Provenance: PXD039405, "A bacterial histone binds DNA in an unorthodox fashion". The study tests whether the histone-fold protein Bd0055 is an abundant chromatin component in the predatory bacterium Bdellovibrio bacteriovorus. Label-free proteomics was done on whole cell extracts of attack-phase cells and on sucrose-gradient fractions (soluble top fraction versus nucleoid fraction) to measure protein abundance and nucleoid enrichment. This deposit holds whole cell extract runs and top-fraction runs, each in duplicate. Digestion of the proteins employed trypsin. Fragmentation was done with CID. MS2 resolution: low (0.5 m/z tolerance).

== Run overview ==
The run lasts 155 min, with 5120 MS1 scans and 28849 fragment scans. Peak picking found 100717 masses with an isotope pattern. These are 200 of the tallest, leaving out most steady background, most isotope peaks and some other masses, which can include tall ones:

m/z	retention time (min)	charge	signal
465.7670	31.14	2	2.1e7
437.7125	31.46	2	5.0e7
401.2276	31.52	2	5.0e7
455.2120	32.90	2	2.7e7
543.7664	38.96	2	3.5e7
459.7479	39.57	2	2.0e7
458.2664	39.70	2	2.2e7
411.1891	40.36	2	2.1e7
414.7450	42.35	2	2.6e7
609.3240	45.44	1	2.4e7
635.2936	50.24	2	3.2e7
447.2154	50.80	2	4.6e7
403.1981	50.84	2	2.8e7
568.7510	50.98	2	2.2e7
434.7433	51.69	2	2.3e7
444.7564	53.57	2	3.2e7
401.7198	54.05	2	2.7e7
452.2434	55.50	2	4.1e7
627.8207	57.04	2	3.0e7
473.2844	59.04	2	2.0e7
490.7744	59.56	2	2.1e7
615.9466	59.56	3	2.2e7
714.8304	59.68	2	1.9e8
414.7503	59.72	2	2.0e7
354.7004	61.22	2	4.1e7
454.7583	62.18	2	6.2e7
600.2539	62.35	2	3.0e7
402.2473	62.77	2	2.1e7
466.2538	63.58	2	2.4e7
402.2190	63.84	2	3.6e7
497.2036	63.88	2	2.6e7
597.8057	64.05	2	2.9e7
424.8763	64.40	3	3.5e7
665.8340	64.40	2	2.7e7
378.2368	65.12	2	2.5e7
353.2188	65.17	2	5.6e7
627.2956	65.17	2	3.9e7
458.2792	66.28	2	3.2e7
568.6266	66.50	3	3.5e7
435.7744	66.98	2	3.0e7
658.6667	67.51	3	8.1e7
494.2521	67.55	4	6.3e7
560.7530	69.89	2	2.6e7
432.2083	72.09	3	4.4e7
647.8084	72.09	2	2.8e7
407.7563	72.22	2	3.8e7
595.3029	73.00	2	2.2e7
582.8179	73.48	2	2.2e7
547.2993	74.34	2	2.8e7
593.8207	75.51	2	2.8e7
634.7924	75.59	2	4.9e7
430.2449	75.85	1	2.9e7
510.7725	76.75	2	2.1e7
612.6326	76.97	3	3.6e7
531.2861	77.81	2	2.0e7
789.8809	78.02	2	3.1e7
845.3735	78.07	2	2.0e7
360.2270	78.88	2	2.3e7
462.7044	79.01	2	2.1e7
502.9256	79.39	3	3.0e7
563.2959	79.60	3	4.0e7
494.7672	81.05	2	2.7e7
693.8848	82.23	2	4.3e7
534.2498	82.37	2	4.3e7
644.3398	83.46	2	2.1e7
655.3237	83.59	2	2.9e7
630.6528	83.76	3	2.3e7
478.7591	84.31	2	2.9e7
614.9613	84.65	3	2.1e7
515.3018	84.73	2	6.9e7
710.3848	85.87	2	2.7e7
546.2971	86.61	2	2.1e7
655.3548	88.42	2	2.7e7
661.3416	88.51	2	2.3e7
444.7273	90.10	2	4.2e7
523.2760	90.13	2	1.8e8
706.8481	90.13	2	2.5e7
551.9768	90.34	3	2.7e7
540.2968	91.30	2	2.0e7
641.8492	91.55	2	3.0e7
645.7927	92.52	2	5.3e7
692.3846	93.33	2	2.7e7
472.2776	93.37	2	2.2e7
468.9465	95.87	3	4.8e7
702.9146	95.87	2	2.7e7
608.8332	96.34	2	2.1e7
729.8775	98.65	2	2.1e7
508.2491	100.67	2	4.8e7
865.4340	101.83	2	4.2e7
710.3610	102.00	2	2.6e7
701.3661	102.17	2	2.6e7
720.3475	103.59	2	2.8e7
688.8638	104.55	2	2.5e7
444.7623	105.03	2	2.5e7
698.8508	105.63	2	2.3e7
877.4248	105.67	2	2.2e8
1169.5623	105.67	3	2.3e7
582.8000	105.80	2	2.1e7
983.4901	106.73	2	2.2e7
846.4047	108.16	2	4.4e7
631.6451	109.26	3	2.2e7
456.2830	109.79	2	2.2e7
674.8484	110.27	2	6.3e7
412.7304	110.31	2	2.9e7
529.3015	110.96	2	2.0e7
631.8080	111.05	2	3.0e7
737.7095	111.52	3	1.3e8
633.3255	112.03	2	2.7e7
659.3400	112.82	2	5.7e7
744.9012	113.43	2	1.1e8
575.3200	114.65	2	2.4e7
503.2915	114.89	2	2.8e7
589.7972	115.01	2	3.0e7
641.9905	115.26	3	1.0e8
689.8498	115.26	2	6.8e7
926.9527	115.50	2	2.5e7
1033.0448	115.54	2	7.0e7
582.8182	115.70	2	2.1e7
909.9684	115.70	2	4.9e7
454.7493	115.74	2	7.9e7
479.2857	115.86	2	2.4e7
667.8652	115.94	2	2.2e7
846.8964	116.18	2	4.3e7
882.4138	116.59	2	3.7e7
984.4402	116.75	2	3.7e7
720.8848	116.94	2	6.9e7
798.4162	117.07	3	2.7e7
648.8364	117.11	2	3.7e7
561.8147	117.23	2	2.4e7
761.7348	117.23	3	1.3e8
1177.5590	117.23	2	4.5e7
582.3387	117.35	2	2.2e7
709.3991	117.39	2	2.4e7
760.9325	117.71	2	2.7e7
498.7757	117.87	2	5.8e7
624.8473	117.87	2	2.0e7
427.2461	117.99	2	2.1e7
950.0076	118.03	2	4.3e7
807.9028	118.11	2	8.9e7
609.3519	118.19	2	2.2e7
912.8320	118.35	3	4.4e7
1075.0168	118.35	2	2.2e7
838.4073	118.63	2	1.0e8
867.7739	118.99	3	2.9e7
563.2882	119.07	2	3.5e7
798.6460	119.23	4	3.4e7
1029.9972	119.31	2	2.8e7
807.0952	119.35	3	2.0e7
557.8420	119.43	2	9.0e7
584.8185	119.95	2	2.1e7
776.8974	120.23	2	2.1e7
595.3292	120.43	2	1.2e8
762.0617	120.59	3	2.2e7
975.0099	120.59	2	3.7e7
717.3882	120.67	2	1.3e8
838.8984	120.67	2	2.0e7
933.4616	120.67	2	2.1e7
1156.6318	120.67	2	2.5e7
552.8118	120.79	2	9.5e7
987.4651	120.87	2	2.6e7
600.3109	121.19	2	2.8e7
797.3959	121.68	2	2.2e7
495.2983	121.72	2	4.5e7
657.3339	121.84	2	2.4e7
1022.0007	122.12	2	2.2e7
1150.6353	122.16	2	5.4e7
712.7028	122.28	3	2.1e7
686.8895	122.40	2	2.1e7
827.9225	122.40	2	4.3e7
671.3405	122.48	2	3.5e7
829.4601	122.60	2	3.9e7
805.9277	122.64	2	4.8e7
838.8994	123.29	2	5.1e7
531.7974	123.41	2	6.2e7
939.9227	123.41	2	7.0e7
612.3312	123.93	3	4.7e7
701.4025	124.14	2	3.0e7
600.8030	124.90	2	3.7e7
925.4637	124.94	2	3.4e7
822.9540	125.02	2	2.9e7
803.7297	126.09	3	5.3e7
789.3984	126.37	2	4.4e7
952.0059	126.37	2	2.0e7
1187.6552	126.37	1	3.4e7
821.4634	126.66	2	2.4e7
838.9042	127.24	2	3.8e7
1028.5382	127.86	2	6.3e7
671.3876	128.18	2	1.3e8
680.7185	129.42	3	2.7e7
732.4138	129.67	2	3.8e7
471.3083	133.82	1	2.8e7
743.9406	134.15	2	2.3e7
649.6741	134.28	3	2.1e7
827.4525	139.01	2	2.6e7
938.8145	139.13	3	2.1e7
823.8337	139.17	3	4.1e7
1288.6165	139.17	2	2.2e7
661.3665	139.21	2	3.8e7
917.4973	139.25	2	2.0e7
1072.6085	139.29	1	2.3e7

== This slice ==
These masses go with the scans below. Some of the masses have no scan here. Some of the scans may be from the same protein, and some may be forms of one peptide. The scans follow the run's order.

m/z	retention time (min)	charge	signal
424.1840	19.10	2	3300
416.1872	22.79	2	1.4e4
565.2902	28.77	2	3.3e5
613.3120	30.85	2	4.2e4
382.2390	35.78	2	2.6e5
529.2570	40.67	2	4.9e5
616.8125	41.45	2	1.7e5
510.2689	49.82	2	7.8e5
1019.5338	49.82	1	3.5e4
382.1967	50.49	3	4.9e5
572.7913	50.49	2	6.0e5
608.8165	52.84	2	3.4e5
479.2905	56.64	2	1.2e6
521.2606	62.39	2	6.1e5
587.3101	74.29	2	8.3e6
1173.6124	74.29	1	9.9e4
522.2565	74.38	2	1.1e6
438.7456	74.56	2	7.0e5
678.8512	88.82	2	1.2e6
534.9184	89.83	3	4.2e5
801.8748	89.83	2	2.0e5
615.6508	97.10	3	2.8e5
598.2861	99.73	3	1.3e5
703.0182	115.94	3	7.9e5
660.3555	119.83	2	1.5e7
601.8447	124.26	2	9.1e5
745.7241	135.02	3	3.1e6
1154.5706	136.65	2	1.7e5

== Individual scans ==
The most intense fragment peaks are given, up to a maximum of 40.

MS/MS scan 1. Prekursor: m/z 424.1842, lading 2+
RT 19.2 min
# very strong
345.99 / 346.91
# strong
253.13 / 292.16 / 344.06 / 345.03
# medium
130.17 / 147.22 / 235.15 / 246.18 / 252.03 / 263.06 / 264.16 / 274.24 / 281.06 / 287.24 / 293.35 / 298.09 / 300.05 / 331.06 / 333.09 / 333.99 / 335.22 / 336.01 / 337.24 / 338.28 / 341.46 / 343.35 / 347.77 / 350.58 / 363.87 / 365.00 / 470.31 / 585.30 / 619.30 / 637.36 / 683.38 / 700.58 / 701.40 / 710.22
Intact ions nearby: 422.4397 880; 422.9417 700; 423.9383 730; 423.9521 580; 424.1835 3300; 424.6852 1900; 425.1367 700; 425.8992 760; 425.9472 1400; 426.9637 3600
Peptide: M(ox)DDHSVK
Match confidence: 99%
Annotated peaks: b6 = 701.40, y5 = 585.30, y3 = 333.09, y2 = 246.18, y4 = 470.31, y1 = 147.22, a2 = 235.15, b6-H2O or y6-NH3 = 683.38, y1-NH3 = 130.17, y6 2+ = 350.58, b2 = 263.06

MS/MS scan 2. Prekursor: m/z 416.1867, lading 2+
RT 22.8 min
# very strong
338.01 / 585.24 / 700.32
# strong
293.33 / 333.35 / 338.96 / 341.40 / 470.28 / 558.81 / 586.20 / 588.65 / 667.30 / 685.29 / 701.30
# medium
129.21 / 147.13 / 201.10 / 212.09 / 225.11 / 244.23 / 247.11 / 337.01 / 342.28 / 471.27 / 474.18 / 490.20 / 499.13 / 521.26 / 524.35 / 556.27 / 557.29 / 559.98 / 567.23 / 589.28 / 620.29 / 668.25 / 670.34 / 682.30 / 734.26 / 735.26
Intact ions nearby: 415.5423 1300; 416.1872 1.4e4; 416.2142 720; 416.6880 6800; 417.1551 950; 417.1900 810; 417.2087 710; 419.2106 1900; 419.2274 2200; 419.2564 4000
Against scan 1, this peptide measures about 16.00 Da lighter. The peaks in common include that scan's y1, y3, y4 and y5. Moved by the same mass: scan 1's b2 to 247.11, b6 to 685.29.
Peptide: MDDHSVK
Match confidence: 99%
Annotated peaks: y6 = 700.32, y5 = 585.24, y6 isotope = 701.30, y5 2+ = 293.33, b6 = 685.29, y4 = 470.28, y3 = 333.35, b6-H2O = 667.30, b2 = 247.11, y1-H2O = 129.21, b4 = 499.13, y6-H2O = 682.30, y1 = 147.13

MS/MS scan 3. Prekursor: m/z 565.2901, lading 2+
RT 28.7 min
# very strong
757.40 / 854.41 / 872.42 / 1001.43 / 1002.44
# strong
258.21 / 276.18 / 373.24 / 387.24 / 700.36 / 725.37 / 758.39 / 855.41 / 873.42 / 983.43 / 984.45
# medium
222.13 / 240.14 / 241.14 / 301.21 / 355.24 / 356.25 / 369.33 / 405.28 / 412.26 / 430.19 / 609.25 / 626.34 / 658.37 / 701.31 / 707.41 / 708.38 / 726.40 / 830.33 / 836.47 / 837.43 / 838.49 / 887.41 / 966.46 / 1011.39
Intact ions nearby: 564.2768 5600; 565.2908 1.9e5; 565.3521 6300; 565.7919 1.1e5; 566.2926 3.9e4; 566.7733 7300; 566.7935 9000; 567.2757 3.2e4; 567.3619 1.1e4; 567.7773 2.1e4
Peptide: KEDGPVVEEK
Match confidence: 99%
Annotated peaks: y7 = 757.40, y9 = 1001.43, y8 = 872.42, y9 isotope = 1002.44, b8 = 854.41, b9 = 983.43, y8 isotope = 873.42, b3 = 373.24, b2 = 258.21, y3-H2O = 387.24, y7 isotope = 758.39, y2 = 276.18, b7 = 725.37, y6 = 700.36, b2-H2O = 240.14, b6 = 626.34, b8-NH3 = 837.43, y3 = 405.28, b4-H2O = 412.26, b7-NH3 = 708.38, b8-H2O = 836.47, b7 isotope = 726.40, b4 = 430.19, b3-NH3 = 356.25, b3-H2O = 355.24, b9-NH3 = 966.46, b6-NH3 = 609.25, b7-H2O = 707.41, b8-NH3 isotope = 838.49

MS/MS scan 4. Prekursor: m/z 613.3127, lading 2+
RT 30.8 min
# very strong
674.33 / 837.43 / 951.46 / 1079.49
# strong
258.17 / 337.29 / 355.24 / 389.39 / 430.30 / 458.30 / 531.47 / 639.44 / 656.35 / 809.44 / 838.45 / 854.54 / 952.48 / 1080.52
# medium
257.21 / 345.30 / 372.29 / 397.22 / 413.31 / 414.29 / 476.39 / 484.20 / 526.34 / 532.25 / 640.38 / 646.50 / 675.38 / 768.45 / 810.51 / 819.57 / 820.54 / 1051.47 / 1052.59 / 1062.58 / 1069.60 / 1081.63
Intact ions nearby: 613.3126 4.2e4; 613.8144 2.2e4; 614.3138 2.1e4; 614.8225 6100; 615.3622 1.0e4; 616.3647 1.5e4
Peptide: RSTIESYNQK
Match confidence: 99%
Annotated peaks: b7 = 837.43, b8 = 951.46, b6 = 674.33, b9 = 1079.49, b4 = 458.30, y5 = 639.44, b9 isotope = 1080.52, b7 isotope = 838.45, b8 isotope = 952.48, a4 = 430.30, b6-H2O = 656.35, y2-NH3 = 258.17, b6 isotope = 675.38, y3-NH3 = 372.29, y9-NH3 = 1052.59, y2-H2O = 257.21, b8 2+ = 476.39, b9-NH3 = 1062.58, y6 = 768.45, y5 isotope = 640.38, y9 = 1069.60, b3 = 345.30, y9-H2O or a9 = 1051.47

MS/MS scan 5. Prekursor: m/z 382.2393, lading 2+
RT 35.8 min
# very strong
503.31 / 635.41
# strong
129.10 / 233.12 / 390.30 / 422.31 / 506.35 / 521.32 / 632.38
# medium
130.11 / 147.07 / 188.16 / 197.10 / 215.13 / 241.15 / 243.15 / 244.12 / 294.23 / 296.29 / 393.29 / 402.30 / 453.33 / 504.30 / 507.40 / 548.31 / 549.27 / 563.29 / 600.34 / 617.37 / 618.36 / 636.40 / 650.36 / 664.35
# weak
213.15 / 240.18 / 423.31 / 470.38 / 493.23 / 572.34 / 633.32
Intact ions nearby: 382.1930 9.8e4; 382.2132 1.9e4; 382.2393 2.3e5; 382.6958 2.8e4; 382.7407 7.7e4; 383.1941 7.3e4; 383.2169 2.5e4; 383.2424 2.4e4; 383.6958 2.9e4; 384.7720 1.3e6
Peptide: unassigned

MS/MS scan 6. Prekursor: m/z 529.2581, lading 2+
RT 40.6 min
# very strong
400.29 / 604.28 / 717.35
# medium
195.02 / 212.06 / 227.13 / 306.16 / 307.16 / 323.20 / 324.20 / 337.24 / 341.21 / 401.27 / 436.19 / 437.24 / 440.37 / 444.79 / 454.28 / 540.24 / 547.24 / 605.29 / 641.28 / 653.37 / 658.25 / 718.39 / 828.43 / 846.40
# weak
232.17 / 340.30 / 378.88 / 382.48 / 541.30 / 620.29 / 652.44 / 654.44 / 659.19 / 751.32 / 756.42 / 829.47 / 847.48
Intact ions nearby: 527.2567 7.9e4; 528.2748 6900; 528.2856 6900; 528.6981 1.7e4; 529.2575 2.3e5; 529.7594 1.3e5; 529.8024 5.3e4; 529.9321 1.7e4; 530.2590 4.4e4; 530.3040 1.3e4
Peptide: NPELGM(ox)PAGR
Match confidence: 99%
Annotated peaks: y6 = 604.28, y7 = 717.35, y4 = 400.29, y6 isotope = 605.29, b3 = 341.21, b4 = 454.28, b4-NH3 = 437.24, y7 isotope = 718.39, b6 = 658.25, b6-NH3 = 641.28, b3-H2O = 323.20, b2 = 212.06, y5 = 547.24, y8 = 846.40, y4 isotope = 401.27, b2-NH3 = 195.02, y8-H2O = 828.43, b4-H2O = 436.19, b6 isotope = 659.19, y2 = 232.17, y8 isotope = 847.48

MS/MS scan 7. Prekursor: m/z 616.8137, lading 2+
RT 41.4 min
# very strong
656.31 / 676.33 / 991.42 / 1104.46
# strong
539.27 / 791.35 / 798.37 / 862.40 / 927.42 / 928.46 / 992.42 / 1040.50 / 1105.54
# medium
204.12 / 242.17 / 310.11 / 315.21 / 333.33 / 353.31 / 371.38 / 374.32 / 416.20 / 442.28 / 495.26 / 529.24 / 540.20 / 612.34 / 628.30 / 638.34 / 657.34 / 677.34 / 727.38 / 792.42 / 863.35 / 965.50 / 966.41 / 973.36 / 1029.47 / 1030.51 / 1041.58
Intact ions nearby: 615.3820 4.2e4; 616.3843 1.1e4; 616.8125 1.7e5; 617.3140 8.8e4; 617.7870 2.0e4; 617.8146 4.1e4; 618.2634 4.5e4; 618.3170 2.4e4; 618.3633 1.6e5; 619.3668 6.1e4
Peptide: KIEADVPM(ox)EGK
Match confidence: 99%
Annotated peaks: y9 = 991.42, y6 = 676.33, y10 = 1104.46, b6 = 656.31, y8 = 862.40, y9 isotope = 992.42, y7 = 791.35, y10 isotope = 1105.54, b5-H2O = 539.27, y6 isotope = 677.34, b9 = 1029.47, y3-H2O = 315.21, b6 isotope = 657.34, y8 isotope = 863.35, b4 = 442.28, b9 isotope = 1030.51, y9-H2O = 973.36, b2 = 242.17, y2 = 204.12, b3-H2O = 353.31, a5 = 529.24, b6-H2O = 638.34, y3 = 333.33, y7 isotope = 792.42

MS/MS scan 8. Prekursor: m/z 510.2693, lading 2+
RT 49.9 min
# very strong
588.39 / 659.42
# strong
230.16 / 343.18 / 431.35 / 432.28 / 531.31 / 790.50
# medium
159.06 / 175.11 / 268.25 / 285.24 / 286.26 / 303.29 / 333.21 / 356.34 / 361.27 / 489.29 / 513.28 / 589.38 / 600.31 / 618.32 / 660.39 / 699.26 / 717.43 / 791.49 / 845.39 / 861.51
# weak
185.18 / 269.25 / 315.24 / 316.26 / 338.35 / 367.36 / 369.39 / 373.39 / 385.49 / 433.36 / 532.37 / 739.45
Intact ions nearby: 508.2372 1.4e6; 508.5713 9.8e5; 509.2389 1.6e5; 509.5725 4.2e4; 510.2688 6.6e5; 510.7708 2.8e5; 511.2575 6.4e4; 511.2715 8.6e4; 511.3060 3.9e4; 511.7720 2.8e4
Peptide: SAAMAVSVQR
Match confidence: 99%
Annotated peaks: y5 = 588.39, y6 = 659.42, b5 = 432.28, b6 = 531.31, y8 2+ = 431.35, y7 = 790.50, b4-H2O = 343.18, b3 = 230.16, y8 = 861.51, b4 = 361.27, y6 isotope = 660.39, y2 = 303.29, y4 = 489.29, y5 isotope = 589.38, y1 = 175.11, b7 = 618.32, b6-H2O = 513.28, y2-H2O = 285.24, b9 = 845.39, b7-H2O = 600.31, b8 = 717.43, b2 = 159.06, a4 = 333.21, y7 isotope = 791.49, b5 isotope = 433.36, b6 isotope = 532.37

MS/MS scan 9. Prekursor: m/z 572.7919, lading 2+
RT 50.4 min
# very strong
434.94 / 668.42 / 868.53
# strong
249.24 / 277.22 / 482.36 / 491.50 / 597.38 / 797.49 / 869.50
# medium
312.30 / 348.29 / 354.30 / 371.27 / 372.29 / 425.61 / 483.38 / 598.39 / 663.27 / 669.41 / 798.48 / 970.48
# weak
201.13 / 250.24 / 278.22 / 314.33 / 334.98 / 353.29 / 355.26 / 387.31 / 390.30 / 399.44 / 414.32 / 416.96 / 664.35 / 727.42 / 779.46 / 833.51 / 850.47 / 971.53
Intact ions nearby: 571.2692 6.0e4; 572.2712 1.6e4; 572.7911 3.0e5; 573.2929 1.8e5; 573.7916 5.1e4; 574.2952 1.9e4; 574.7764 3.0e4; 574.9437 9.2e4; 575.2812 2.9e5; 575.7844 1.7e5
Peptide: YLAEADGIHR
Match confidence: 99%
Annotated peaks: y8 = 868.53, y8 2+ = 434.94, y6 = 668.42, y4 = 482.36, a2 = 249.24, y7 = 797.49, y8 isotope = 869.50, y5 = 597.38, b2 = 277.22, y9 2+ = 491.50, y6 isotope = 669.41, b6 = 663.27, y7 isotope = 798.48, y2 = 312.30, b3 = 348.29, y4 isotope = 483.38, b9 = 970.48, y5 isotope = 598.39, y8-H2O = 850.47, y6 2+ = 334.98, y7-H2O 2+ = 390.30, b8 = 833.51, y7 2+ = 399.44, y7-H2O = 779.46, b9 isotope = 971.53, b6 isotope = 664.35

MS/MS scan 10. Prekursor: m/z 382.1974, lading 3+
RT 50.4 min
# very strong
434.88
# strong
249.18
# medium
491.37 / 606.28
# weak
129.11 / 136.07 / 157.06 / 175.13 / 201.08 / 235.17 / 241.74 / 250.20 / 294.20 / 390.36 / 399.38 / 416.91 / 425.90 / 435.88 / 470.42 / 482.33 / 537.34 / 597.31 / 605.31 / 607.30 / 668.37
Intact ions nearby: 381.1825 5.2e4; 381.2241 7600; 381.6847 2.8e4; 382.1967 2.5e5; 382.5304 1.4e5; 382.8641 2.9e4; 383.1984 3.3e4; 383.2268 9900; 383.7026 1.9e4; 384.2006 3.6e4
Same neutral mass as scan 9, in a different charge state and at about the same time. Recurring here: scan 9's y4, y5, y6, y7 2+, y8 2+ and y9 2+.
Peptide: YLAEADGIHR
Match confidence: 99%
Annotated peaks: y8 2+ = 434.88, a2 = 249.18, y9 2+ = 491.37, y8-H2O 2+ = 425.90, y7-H2O 2+ = 390.36, y7 2+ = 399.38, y6 = 668.37, y4 = 482.33, y4 2+ = 241.74, y5 = 597.31

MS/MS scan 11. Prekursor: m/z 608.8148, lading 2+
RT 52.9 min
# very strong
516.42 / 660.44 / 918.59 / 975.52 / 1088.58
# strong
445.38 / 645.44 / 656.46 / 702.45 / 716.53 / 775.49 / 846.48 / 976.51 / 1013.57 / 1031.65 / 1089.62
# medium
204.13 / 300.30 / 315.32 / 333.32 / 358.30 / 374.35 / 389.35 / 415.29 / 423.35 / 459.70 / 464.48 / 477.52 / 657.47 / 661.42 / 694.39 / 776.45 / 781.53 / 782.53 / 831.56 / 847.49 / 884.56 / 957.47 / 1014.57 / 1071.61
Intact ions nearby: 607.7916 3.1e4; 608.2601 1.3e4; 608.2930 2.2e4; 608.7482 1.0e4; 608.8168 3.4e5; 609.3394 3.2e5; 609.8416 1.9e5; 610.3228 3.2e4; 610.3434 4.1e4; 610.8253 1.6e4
Compared with scan 7, the neutral mass is about 16.00 Da lighter. Recurring here: scan 7's b6, y2 and y3. Moved by the same mass: scan 7's b9 to 1013.57, y6 to 660.44, y7 to 775.49, y8 to 846.48, y9 to 975.52.
Peptide: KIEADVPMEGK
Match confidence: 99%
Annotated peaks: y9 = 975.52, y10 = 1088.58, y6 = 660.44, y9 isotope = 976.51, y8 = 846.48, y10 isotope = 1089.62, b6 = 656.46, b9 = 1013.57, y7 = 775.49, y8 isotope = 847.49, b9 isotope = 1014.57, y3-H2O = 315.32, y4 = 464.48, y6 isotope = 661.42, y9-H2O = 957.47, b6 isotope = 657.47, y3 = 333.32, b8 = 884.56, y2 = 204.13, y7 isotope = 776.45, y10-NH3 = 1071.61

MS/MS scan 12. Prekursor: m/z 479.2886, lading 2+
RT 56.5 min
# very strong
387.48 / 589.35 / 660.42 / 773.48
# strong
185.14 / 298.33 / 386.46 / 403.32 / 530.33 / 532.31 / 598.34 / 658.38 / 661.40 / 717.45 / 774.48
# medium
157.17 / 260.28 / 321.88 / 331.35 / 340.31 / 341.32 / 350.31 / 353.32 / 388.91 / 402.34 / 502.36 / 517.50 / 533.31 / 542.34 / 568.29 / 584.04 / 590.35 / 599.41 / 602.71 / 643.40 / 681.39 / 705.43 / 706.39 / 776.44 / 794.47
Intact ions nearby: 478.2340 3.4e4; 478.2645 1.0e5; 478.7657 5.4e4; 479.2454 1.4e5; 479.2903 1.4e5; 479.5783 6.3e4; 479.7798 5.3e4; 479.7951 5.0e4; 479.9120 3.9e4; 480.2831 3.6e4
Peptide: ALLASQNIK
Match confidence: 99%
Annotated peaks: y5 = 589.35, y6 = 660.42, y7 = 773.48, y7 2+ = 387.48, y6 isotope = 661.40, y7 isotope = 774.48, b3 = 298.33, b2 = 185.14, b7-NH3 = 681.39, b8-NH3 = 794.47, a4 = 341.32, y5 isotope = 590.35, y4 = 502.36, y6-NH3 = 643.40, y2 = 260.28, a2 = 157.17

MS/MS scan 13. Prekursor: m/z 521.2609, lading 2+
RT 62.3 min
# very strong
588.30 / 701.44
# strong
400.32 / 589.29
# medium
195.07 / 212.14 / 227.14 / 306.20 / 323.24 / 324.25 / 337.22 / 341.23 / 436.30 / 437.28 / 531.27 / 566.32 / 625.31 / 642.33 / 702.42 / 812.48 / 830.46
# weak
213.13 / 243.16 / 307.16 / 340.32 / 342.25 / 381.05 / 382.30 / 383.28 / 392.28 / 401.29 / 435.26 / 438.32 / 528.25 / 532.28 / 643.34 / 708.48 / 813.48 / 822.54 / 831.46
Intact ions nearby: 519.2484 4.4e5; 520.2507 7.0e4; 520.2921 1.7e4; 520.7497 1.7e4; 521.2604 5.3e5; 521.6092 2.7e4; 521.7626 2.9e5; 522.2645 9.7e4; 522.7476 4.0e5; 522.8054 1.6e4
Compared with scan 6, the neutral mass is about 15.99 Da lighter. The peaks in common include scan 6's b2, b3 and y4. Moved by the same mass: that scan's b6 to 642.33, y5 to 531.27, y6 to 588.30, y7 to 701.44, y8 to 830.46.
Peptide: NPELGMPAGR
Match confidence: 99%
Annotated peaks: y6 = 588.30, y7 = 701.44, y4 = 400.32, y6 isotope = 589.29, b3 = 341.23, b4-NH3 = 437.28, y5 = 531.27, y7 isotope = 702.42, b6 = 642.33, b3-H2O = 323.24, b2 = 212.14, y8 = 830.46, y8-H2O = 812.48, b2-NH3 = 195.07, b4-H2O = 436.30, b6-NH3 = 625.31, y4-H2O = 382.30, b4-NH3 isotope = 438.32, y5 isotope = 532.28, b6 isotope = 643.34, y4 isotope = 401.29, y8 isotope = 831.46

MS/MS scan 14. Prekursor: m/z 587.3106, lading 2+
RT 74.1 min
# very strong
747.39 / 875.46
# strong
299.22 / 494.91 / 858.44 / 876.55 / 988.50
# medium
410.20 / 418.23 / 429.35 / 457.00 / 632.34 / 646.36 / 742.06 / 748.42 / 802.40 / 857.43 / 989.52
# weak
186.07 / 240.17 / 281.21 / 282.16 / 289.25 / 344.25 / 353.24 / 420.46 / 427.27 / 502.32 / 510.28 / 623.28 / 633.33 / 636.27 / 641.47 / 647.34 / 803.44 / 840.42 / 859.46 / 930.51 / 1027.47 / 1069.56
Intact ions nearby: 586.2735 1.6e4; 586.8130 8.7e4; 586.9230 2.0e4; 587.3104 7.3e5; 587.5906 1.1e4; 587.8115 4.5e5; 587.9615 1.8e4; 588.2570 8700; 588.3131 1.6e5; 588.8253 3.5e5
Peptide: NAIQTLDEAAK
Match confidence: 98%
Annotated peaks: y8 = 875.46, y7 = 747.39, b3 = 299.22, y9 2+ = 494.91, y9 = 988.50, y8 isotope = 876.55, y8-NH3 = 858.44, y8-H2O or a8 = 857.43, y6 = 646.36, y9 isotope = 989.52, b4-NH3 = 410.20, y7 isotope = 748.42, y4 = 418.23, b3-H2O = 281.21, b2 = 186.07, y8-NH3 isotope = 859.46, b10 = 1027.47, b6 = 641.47, y6 isotope = 647.34, b5-H2O = 510.28, b6-H2O = 623.28, b4 = 427.27, y3 = 289.25

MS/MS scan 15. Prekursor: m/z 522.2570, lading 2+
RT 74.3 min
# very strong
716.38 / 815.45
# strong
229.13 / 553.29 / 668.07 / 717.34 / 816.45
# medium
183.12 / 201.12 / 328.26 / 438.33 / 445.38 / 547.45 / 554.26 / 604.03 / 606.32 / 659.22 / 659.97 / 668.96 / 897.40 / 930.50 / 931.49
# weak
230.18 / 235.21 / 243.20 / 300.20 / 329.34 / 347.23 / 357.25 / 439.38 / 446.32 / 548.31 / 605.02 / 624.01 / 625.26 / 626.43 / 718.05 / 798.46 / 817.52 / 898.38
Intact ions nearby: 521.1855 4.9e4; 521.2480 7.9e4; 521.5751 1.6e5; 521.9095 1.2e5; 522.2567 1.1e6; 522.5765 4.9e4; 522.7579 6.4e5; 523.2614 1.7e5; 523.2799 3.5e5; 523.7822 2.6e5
Peptide: LDVYDYQK
Match confidence: 99%
Annotated peaks: y5 = 716.38, y6 = 815.45, y4 = 553.29, b2 = 229.13, y6 isotope = 816.45, y5 isotope = 717.34, y7 = 930.50, b3 = 328.26, a2 = 201.12, y3 = 438.33, y7 isotope = 931.49, b5 = 606.32, b7 = 897.40, y4 isotope = 554.26, b7 isotope = 898.38, a3 = 300.20, y3 isotope = 439.38, y6-NH3 = 798.46

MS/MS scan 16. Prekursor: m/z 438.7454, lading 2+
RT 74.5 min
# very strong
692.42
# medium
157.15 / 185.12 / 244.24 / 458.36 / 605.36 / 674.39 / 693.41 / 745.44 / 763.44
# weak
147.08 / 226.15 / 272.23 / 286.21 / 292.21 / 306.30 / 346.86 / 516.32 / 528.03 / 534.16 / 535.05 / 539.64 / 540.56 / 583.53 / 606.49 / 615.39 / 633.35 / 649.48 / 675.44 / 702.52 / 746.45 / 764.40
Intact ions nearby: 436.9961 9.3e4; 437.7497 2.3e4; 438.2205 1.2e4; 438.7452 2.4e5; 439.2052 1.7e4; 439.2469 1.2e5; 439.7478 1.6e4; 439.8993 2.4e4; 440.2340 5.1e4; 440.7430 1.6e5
Peptide: IASFDVPK
Match confidence: 99%
Annotated peaks: y6 = 692.42, y7 = 763.44, b2 = 185.12, y6 isotope = 693.41, y7-H2O = 745.44, a2 = 157.15, y4 = 458.36, y6-H2O = 674.39, b6-H2O = 615.39, y7 isotope = 764.40, b5-H2O = 516.32, b5 = 534.16, b6 = 633.35

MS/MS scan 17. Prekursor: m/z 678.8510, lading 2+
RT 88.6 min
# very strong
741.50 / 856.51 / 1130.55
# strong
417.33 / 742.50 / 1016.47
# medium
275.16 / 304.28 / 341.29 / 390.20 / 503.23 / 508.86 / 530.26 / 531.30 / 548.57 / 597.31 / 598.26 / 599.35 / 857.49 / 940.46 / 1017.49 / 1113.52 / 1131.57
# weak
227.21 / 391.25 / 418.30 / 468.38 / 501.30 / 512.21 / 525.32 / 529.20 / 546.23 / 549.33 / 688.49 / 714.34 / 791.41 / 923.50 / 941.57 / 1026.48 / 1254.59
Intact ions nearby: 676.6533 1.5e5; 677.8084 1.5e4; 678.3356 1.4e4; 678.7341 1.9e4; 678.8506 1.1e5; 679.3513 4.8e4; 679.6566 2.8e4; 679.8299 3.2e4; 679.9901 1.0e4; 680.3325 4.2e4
Peptide: IINC(cam)DPNILER
Match confidence: 99%
Annotated peaks: y6 = 741.50, y7 = 856.51, y9 = 1130.55, y8 = 1016.47, y3 = 417.33, y6 isotope = 742.50, y9 isotope = 1131.57, y7 isotope = 857.49, y8 2+ = 508.86, y4 = 530.26, y8 isotope = 1017.49, b8 = 940.46, b3 = 341.29, b5-NH3 = 599.35, y9-NH3 = 1113.52, y2 = 304.28, b8-NH3 = 923.50, b2 = 227.21, b4 = 501.30, b8 isotope = 941.57, y3 isotope = 418.30

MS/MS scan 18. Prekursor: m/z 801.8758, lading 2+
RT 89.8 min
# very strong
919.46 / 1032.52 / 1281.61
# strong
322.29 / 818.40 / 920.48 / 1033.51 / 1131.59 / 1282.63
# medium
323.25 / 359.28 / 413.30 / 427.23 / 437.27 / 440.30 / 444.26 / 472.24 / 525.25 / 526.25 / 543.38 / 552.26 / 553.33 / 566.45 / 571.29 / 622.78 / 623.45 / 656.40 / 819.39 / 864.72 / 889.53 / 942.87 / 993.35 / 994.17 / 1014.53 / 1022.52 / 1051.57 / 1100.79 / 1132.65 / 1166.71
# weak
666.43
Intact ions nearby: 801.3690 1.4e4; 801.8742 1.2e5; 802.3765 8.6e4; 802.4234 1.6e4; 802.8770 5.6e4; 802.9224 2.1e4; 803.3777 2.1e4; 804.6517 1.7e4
Peptide: GGEDLVLTEHDDFR
Match confidence: 99%
Annotated peaks: y8 = 1032.52, y7 = 919.46, b12 = 1281.61, y2 = 322.29, y8 isotope = 1033.51, b12 isotope = 1282.63, y7 isotope = 920.48, y9 = 1131.59, y6 = 818.40, y9 isotope = 1132.65, y3 = 437.27, b6 = 571.29, y10 2+ = 622.78, b5 = 472.24, y6 isotope = 819.39, y8-H2O = 1014.53, y4 = 552.26, a7 = 656.40, b4 = 359.28, a5 = 444.26, y9 2+ = 566.45, a6 = 543.38, b10 = 1051.57, b11 = 1166.71, b7-H2O = 666.43

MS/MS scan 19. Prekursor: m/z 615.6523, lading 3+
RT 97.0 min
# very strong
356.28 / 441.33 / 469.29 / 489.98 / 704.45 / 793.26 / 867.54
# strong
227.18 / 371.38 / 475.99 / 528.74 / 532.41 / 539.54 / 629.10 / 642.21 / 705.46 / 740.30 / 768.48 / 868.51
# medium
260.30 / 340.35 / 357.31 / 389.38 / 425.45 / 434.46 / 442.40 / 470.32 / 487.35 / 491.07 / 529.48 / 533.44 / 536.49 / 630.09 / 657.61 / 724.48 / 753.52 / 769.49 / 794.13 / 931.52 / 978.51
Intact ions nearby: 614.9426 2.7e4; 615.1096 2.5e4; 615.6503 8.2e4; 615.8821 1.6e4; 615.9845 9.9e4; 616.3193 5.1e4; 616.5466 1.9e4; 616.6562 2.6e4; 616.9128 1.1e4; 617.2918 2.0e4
Peptide: MEHKIEPLYDGPLFR
Match confidence: 99%
Annotated peaks: y6 = 704.45, b8 2+ = 489.98, y7 = 867.54, y13 2+ = 793.26, y9 2+ = 539.54, y6 isotope = 705.46, b6 = 768.48, y7 isotope = 868.51, y4 = 532.41, b10 2+ = 629.10, b11 2+ = 657.61, b6 isotope = 769.49, b8 = 978.51, y12 2+ = 724.48, y4 isotope = 533.44, y7 2+ = 434.46, b13-H2O 2+ = 753.52

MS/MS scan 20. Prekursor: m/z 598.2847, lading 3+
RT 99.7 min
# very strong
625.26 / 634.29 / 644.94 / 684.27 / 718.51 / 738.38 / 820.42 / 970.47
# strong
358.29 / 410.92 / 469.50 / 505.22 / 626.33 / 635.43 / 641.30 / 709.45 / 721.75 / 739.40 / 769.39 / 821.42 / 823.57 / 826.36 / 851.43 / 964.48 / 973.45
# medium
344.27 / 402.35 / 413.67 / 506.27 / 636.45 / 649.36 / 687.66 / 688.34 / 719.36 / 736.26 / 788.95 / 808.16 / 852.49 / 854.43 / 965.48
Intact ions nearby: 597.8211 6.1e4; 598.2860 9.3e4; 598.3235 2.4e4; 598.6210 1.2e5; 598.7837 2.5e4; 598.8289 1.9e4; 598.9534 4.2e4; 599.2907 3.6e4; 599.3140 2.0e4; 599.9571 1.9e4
Peptide: RGPDQSGAGFWEFPGGK
Match confidence: 99%
Annotated peaks: b13 2+ = 718.51, y7 = 820.42, b12 2+ = 644.94, y6 = 634.29, y13 2+ = 684.27, y5 = 505.22, b9 = 826.36, y6 isotope = 635.43, y7 2+ = 410.92, y7 isotope = 821.42, b10 = 973.45, y4 = 358.29, b6 = 641.30, b8 = 769.39, b13-H2O 2+ = 709.45, y5 isotope = 506.27, b9 2+ = 413.67

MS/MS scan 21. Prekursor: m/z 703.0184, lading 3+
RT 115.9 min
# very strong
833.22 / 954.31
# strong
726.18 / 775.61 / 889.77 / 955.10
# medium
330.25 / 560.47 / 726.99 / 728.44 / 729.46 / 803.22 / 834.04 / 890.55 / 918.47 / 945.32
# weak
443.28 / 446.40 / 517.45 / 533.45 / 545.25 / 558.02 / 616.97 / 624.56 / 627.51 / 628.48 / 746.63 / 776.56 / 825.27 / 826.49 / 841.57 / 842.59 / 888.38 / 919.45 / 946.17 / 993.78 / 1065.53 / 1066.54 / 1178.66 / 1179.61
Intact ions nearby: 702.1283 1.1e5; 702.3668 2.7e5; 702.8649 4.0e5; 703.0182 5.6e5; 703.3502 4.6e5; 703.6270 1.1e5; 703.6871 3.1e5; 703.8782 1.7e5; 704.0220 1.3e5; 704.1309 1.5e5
Peptide: AEEIDVMSLSAADRPFVEK
Match confidence: 99%
Annotated peaks: y17 2+ = 954.31, y15 2+ = 833.22, y16 2+ = 889.77, y13 2+ = 726.18, y6 or y14 2+ = 775.61, b3 = 330.25, y10 2+ = 560.47, y11 2+ = 616.97, b4 = 443.28

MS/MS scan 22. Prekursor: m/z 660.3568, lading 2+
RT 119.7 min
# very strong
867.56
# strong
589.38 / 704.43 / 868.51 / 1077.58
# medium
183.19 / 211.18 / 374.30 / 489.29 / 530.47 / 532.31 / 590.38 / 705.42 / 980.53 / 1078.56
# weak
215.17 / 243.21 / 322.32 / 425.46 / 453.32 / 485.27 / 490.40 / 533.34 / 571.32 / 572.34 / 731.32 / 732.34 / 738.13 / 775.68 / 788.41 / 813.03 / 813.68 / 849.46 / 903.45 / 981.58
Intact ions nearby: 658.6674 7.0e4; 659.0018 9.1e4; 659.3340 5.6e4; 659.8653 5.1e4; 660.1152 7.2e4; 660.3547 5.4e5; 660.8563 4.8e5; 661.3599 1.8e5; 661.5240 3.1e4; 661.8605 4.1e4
Against scan 19, this peptide measures about 525.24 Da lighter. Shared peaks include scan 19's y4, y6 and y7. Shifted by that mass: scan 19's b6 to 243.21 (b2 here), b8 to 453.32 (b4 here).
Peptide: IEPLYDGPLFR
Match confidence: 99%
Annotated peaks: y7 = 867.56, y6 = 704.43, y9 = 1077.58, y5 = 589.38, y7 isotope = 868.51, y9 isotope = 1078.56, y4 = 532.31, y8 = 980.53, y6 isotope = 705.42, y9-H2O 2+ = 530.47, y5 isotope = 590.38, b2 = 243.21, b6 = 731.32, y8 isotope = 981.58, y5-NH3 = 572.34, a2 = 215.17, b4 = 453.32, b7 = 788.41, y4 isotope = 533.34, y7-H2O = 849.46, b6 isotope = 732.34

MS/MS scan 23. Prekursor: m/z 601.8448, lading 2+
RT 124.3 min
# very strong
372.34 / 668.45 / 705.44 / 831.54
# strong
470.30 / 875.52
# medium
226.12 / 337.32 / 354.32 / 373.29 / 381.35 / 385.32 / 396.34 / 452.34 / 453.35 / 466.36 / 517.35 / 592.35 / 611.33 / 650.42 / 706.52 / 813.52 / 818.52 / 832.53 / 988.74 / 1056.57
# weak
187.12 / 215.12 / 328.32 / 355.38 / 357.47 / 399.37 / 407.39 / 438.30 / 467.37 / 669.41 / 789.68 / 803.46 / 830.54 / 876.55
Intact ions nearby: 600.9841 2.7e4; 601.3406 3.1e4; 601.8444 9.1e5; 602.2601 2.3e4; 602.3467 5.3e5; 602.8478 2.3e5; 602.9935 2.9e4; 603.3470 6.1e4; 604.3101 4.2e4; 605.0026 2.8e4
Peptide: DVLGLLGYPQK
Match confidence: 99%
Annotated peaks: y3 = 372.34, y6 = 705.44, b8 = 831.54, b7 = 668.45, y8 = 875.52, a5 = 470.30, b4 = 385.32, y4-H2O = 517.35, y9 = 988.74, b10 = 1056.57, b6 = 611.33, y3-H2O = 354.32, b7-H2O = 650.42, y7 = 818.52, b8 isotope = 832.53, y5 = 592.35, b8-H2O = 813.52, y3 isotope = 373.29, y6 isotope = 706.52, b3 = 328.32, b2 = 215.12, b7 isotope = 669.41, y8 2+ = 438.30, y8 isotope = 876.55, a2 = 187.12, a8 = 803.46

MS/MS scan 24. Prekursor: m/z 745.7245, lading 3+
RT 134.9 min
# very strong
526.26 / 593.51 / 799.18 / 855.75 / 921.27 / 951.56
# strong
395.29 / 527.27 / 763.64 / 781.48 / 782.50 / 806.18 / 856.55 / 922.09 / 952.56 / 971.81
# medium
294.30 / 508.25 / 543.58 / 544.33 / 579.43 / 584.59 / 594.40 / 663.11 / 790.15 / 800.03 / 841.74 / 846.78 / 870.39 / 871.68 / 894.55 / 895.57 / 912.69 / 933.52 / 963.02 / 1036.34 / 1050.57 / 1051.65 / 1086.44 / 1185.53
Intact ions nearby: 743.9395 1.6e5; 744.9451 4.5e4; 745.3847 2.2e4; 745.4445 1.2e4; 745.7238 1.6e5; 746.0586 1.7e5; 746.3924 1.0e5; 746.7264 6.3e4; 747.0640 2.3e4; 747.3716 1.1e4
Peptide: YHQNVDLSEVVGLAALMTFK
Match confidence: 99%
Annotated peaks: b16 2+ = 855.75, y4 = 526.26, b15 2+ = 799.18, b17 2+ = 921.27, y9 = 951.56, b10 2+ = 593.51, y7 = 781.48, b14 2+ = 763.64, y9 isotope = 952.56, y3 = 395.29, b18 2+ = 971.81, y7 isotope = 782.50, y4 isotope = 527.27, y8 = 894.55, y10 = 1050.57, b9 = 1086.44, b15-H2O 2+ = 790.15, y9-H2O = 933.52, b10 = 1185.53, y10 isotope = 1051.65, y4-H2O = 508.25, b7 = 870.39, y8 isotope = 895.57, y2 = 294.30

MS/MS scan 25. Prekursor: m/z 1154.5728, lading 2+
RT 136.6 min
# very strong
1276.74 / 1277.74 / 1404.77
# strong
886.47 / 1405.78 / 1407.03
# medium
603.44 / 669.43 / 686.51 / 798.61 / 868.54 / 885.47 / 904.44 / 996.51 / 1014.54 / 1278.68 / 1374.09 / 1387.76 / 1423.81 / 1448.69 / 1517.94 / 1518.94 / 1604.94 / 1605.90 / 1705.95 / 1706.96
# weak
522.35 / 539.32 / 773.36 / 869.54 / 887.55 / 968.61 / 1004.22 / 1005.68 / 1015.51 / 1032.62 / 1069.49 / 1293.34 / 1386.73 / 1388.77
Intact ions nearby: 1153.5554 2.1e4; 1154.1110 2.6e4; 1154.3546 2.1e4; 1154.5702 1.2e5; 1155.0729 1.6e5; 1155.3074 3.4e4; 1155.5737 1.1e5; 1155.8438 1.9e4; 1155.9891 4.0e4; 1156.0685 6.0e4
Peptide: AVEM(ox)GVTSIQPFFSEFSFLR
Match confidence: 99%
Annotated peaks: y10 = 1276.74, y11 = 1404.77, y10 isotope = 1277.74, y11 isotope = 1405.78, b9-H2O = 886.47, y14 = 1705.95, y7 = 885.47, y14 isotope = 1706.96, y13 = 1604.94, y12 = 1517.94, y13 isotope = 1605.90, b10-H2O or y8-H2O = 1014.54, b9 = 904.44, y11-NH3 = 1387.76, b13 = 1423.81, y7-NH3 = 868.54, y6 = 798.61, y12 isotope = 1518.94, y5 = 669.43, b6 = 603.44, b7-H2O = 686.51, y11-H2O = 1386.73, y11-NH3 isotope = 1388.77, b8-H2O = 773.36, y7-NH3 isotope = 869.54, y4 = 522.35

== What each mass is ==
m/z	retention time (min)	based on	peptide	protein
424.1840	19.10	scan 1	M(ox)DDHSVK	Glutamate dehydrogenase (Q6MPX2)
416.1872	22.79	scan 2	MDDHSVK	Glutamate dehydrogenase (Q6MPX2)
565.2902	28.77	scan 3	KEDGPVVEEK	Lipoprotein (Q6MM41)
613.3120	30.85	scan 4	RSTIESYNQK	rny2
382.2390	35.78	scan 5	unlabelled	-
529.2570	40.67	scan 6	NPELGM(ox)PAGR	Lipoprotein (Q6MM41)
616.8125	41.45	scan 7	KIEADVPM(ox)EGK	Lipoprotein (Q6MM41)
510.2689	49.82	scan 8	SAAMAVSVQR	Glutamate dehydrogenase (Q6MPX2)
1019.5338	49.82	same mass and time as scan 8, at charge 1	SAAMAVSVQR	Glutamate dehydrogenase (Q6MPX2)
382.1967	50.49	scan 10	YLAEADGIHR	Lipoprotein (Q6MM41)
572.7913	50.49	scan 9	YLAEADGIHR	Lipoprotein (Q6MM41)
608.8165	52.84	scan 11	KIEADVPMEGK	Lipoprotein (Q6MM41)
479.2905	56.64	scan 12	ALLASQNIK	Lipoprotein (Q6MM41)
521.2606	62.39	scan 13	NPELGMPAGR	Lipoprotein (Q6MM41)
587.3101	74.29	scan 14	NAIQTLDEAAK	Glutamate dehydrogenase (Q6MPX2)
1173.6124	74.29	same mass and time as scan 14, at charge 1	NAIQTLDEAAK	Glutamate dehydrogenase (Q6MPX2)
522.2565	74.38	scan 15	LDVYDYQK	Lipoprotein (Q6MM41)
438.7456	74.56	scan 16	IASFDVPK	Lipoprotein (Q6MM41)
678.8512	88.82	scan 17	IINC(cam)DPNILER	Glutamate dehydrogenase (Q6MPX2)
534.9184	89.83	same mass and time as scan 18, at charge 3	GGEDLVLTEHDDFR	mutT
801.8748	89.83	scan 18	GGEDLVLTEHDDFR	mutT
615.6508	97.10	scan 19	MEHKIEPLYDGPLFR	Glutamate dehydrogenase (Q6MPX2)
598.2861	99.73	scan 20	RGPDQSGAGFWEFPGGK	mutT
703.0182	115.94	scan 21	AEEIDVMSLSAADRPFVEK	mutT
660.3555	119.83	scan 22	IEPLYDGPLFR	Glutamate dehydrogenase (Q6MPX2)
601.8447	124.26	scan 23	DVLGLLGYPQK	Lipoprotein (Q6MM41)
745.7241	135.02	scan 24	YHQNVDLSEVVGLAALMTFK	Glutamate dehydrogenase (Q6MPX2)
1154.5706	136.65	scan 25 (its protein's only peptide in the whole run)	AVEM(ox)GVTSIQPFFSEFSFLR	Ribosomal RNA small subunit methyltransferase E (Q6MI96) (rests on one peptide)

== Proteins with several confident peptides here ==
- Scans 1, 2, 8, 14, 17, 19, 22 and 24: 7 peptides of Glutamate dehydrogenase (Bd0717, Q6MPX2). These scans cover residues 1-37, 53-59, 81-100 and 402-411 of its 424 residues.
- Scans 3, 6, 7, 9, 10, 11, 12, 13, 15, 16 and 23: 8 peptides of Lipoprotein (Bd1804, Q6MM41). These scans cover residues 23-32, 57-66, 90-98, 115-125, 141-148, 206-213, 234-244 and 299-308 of its 379 residues.
- Scans 18, 20 and 21: 3 peptides of 8-oxo-dGTP diphosphatase (mutT, Q6ML06). These scans cover residues 28-44, 96-109 and 113-131 of its 139 residues.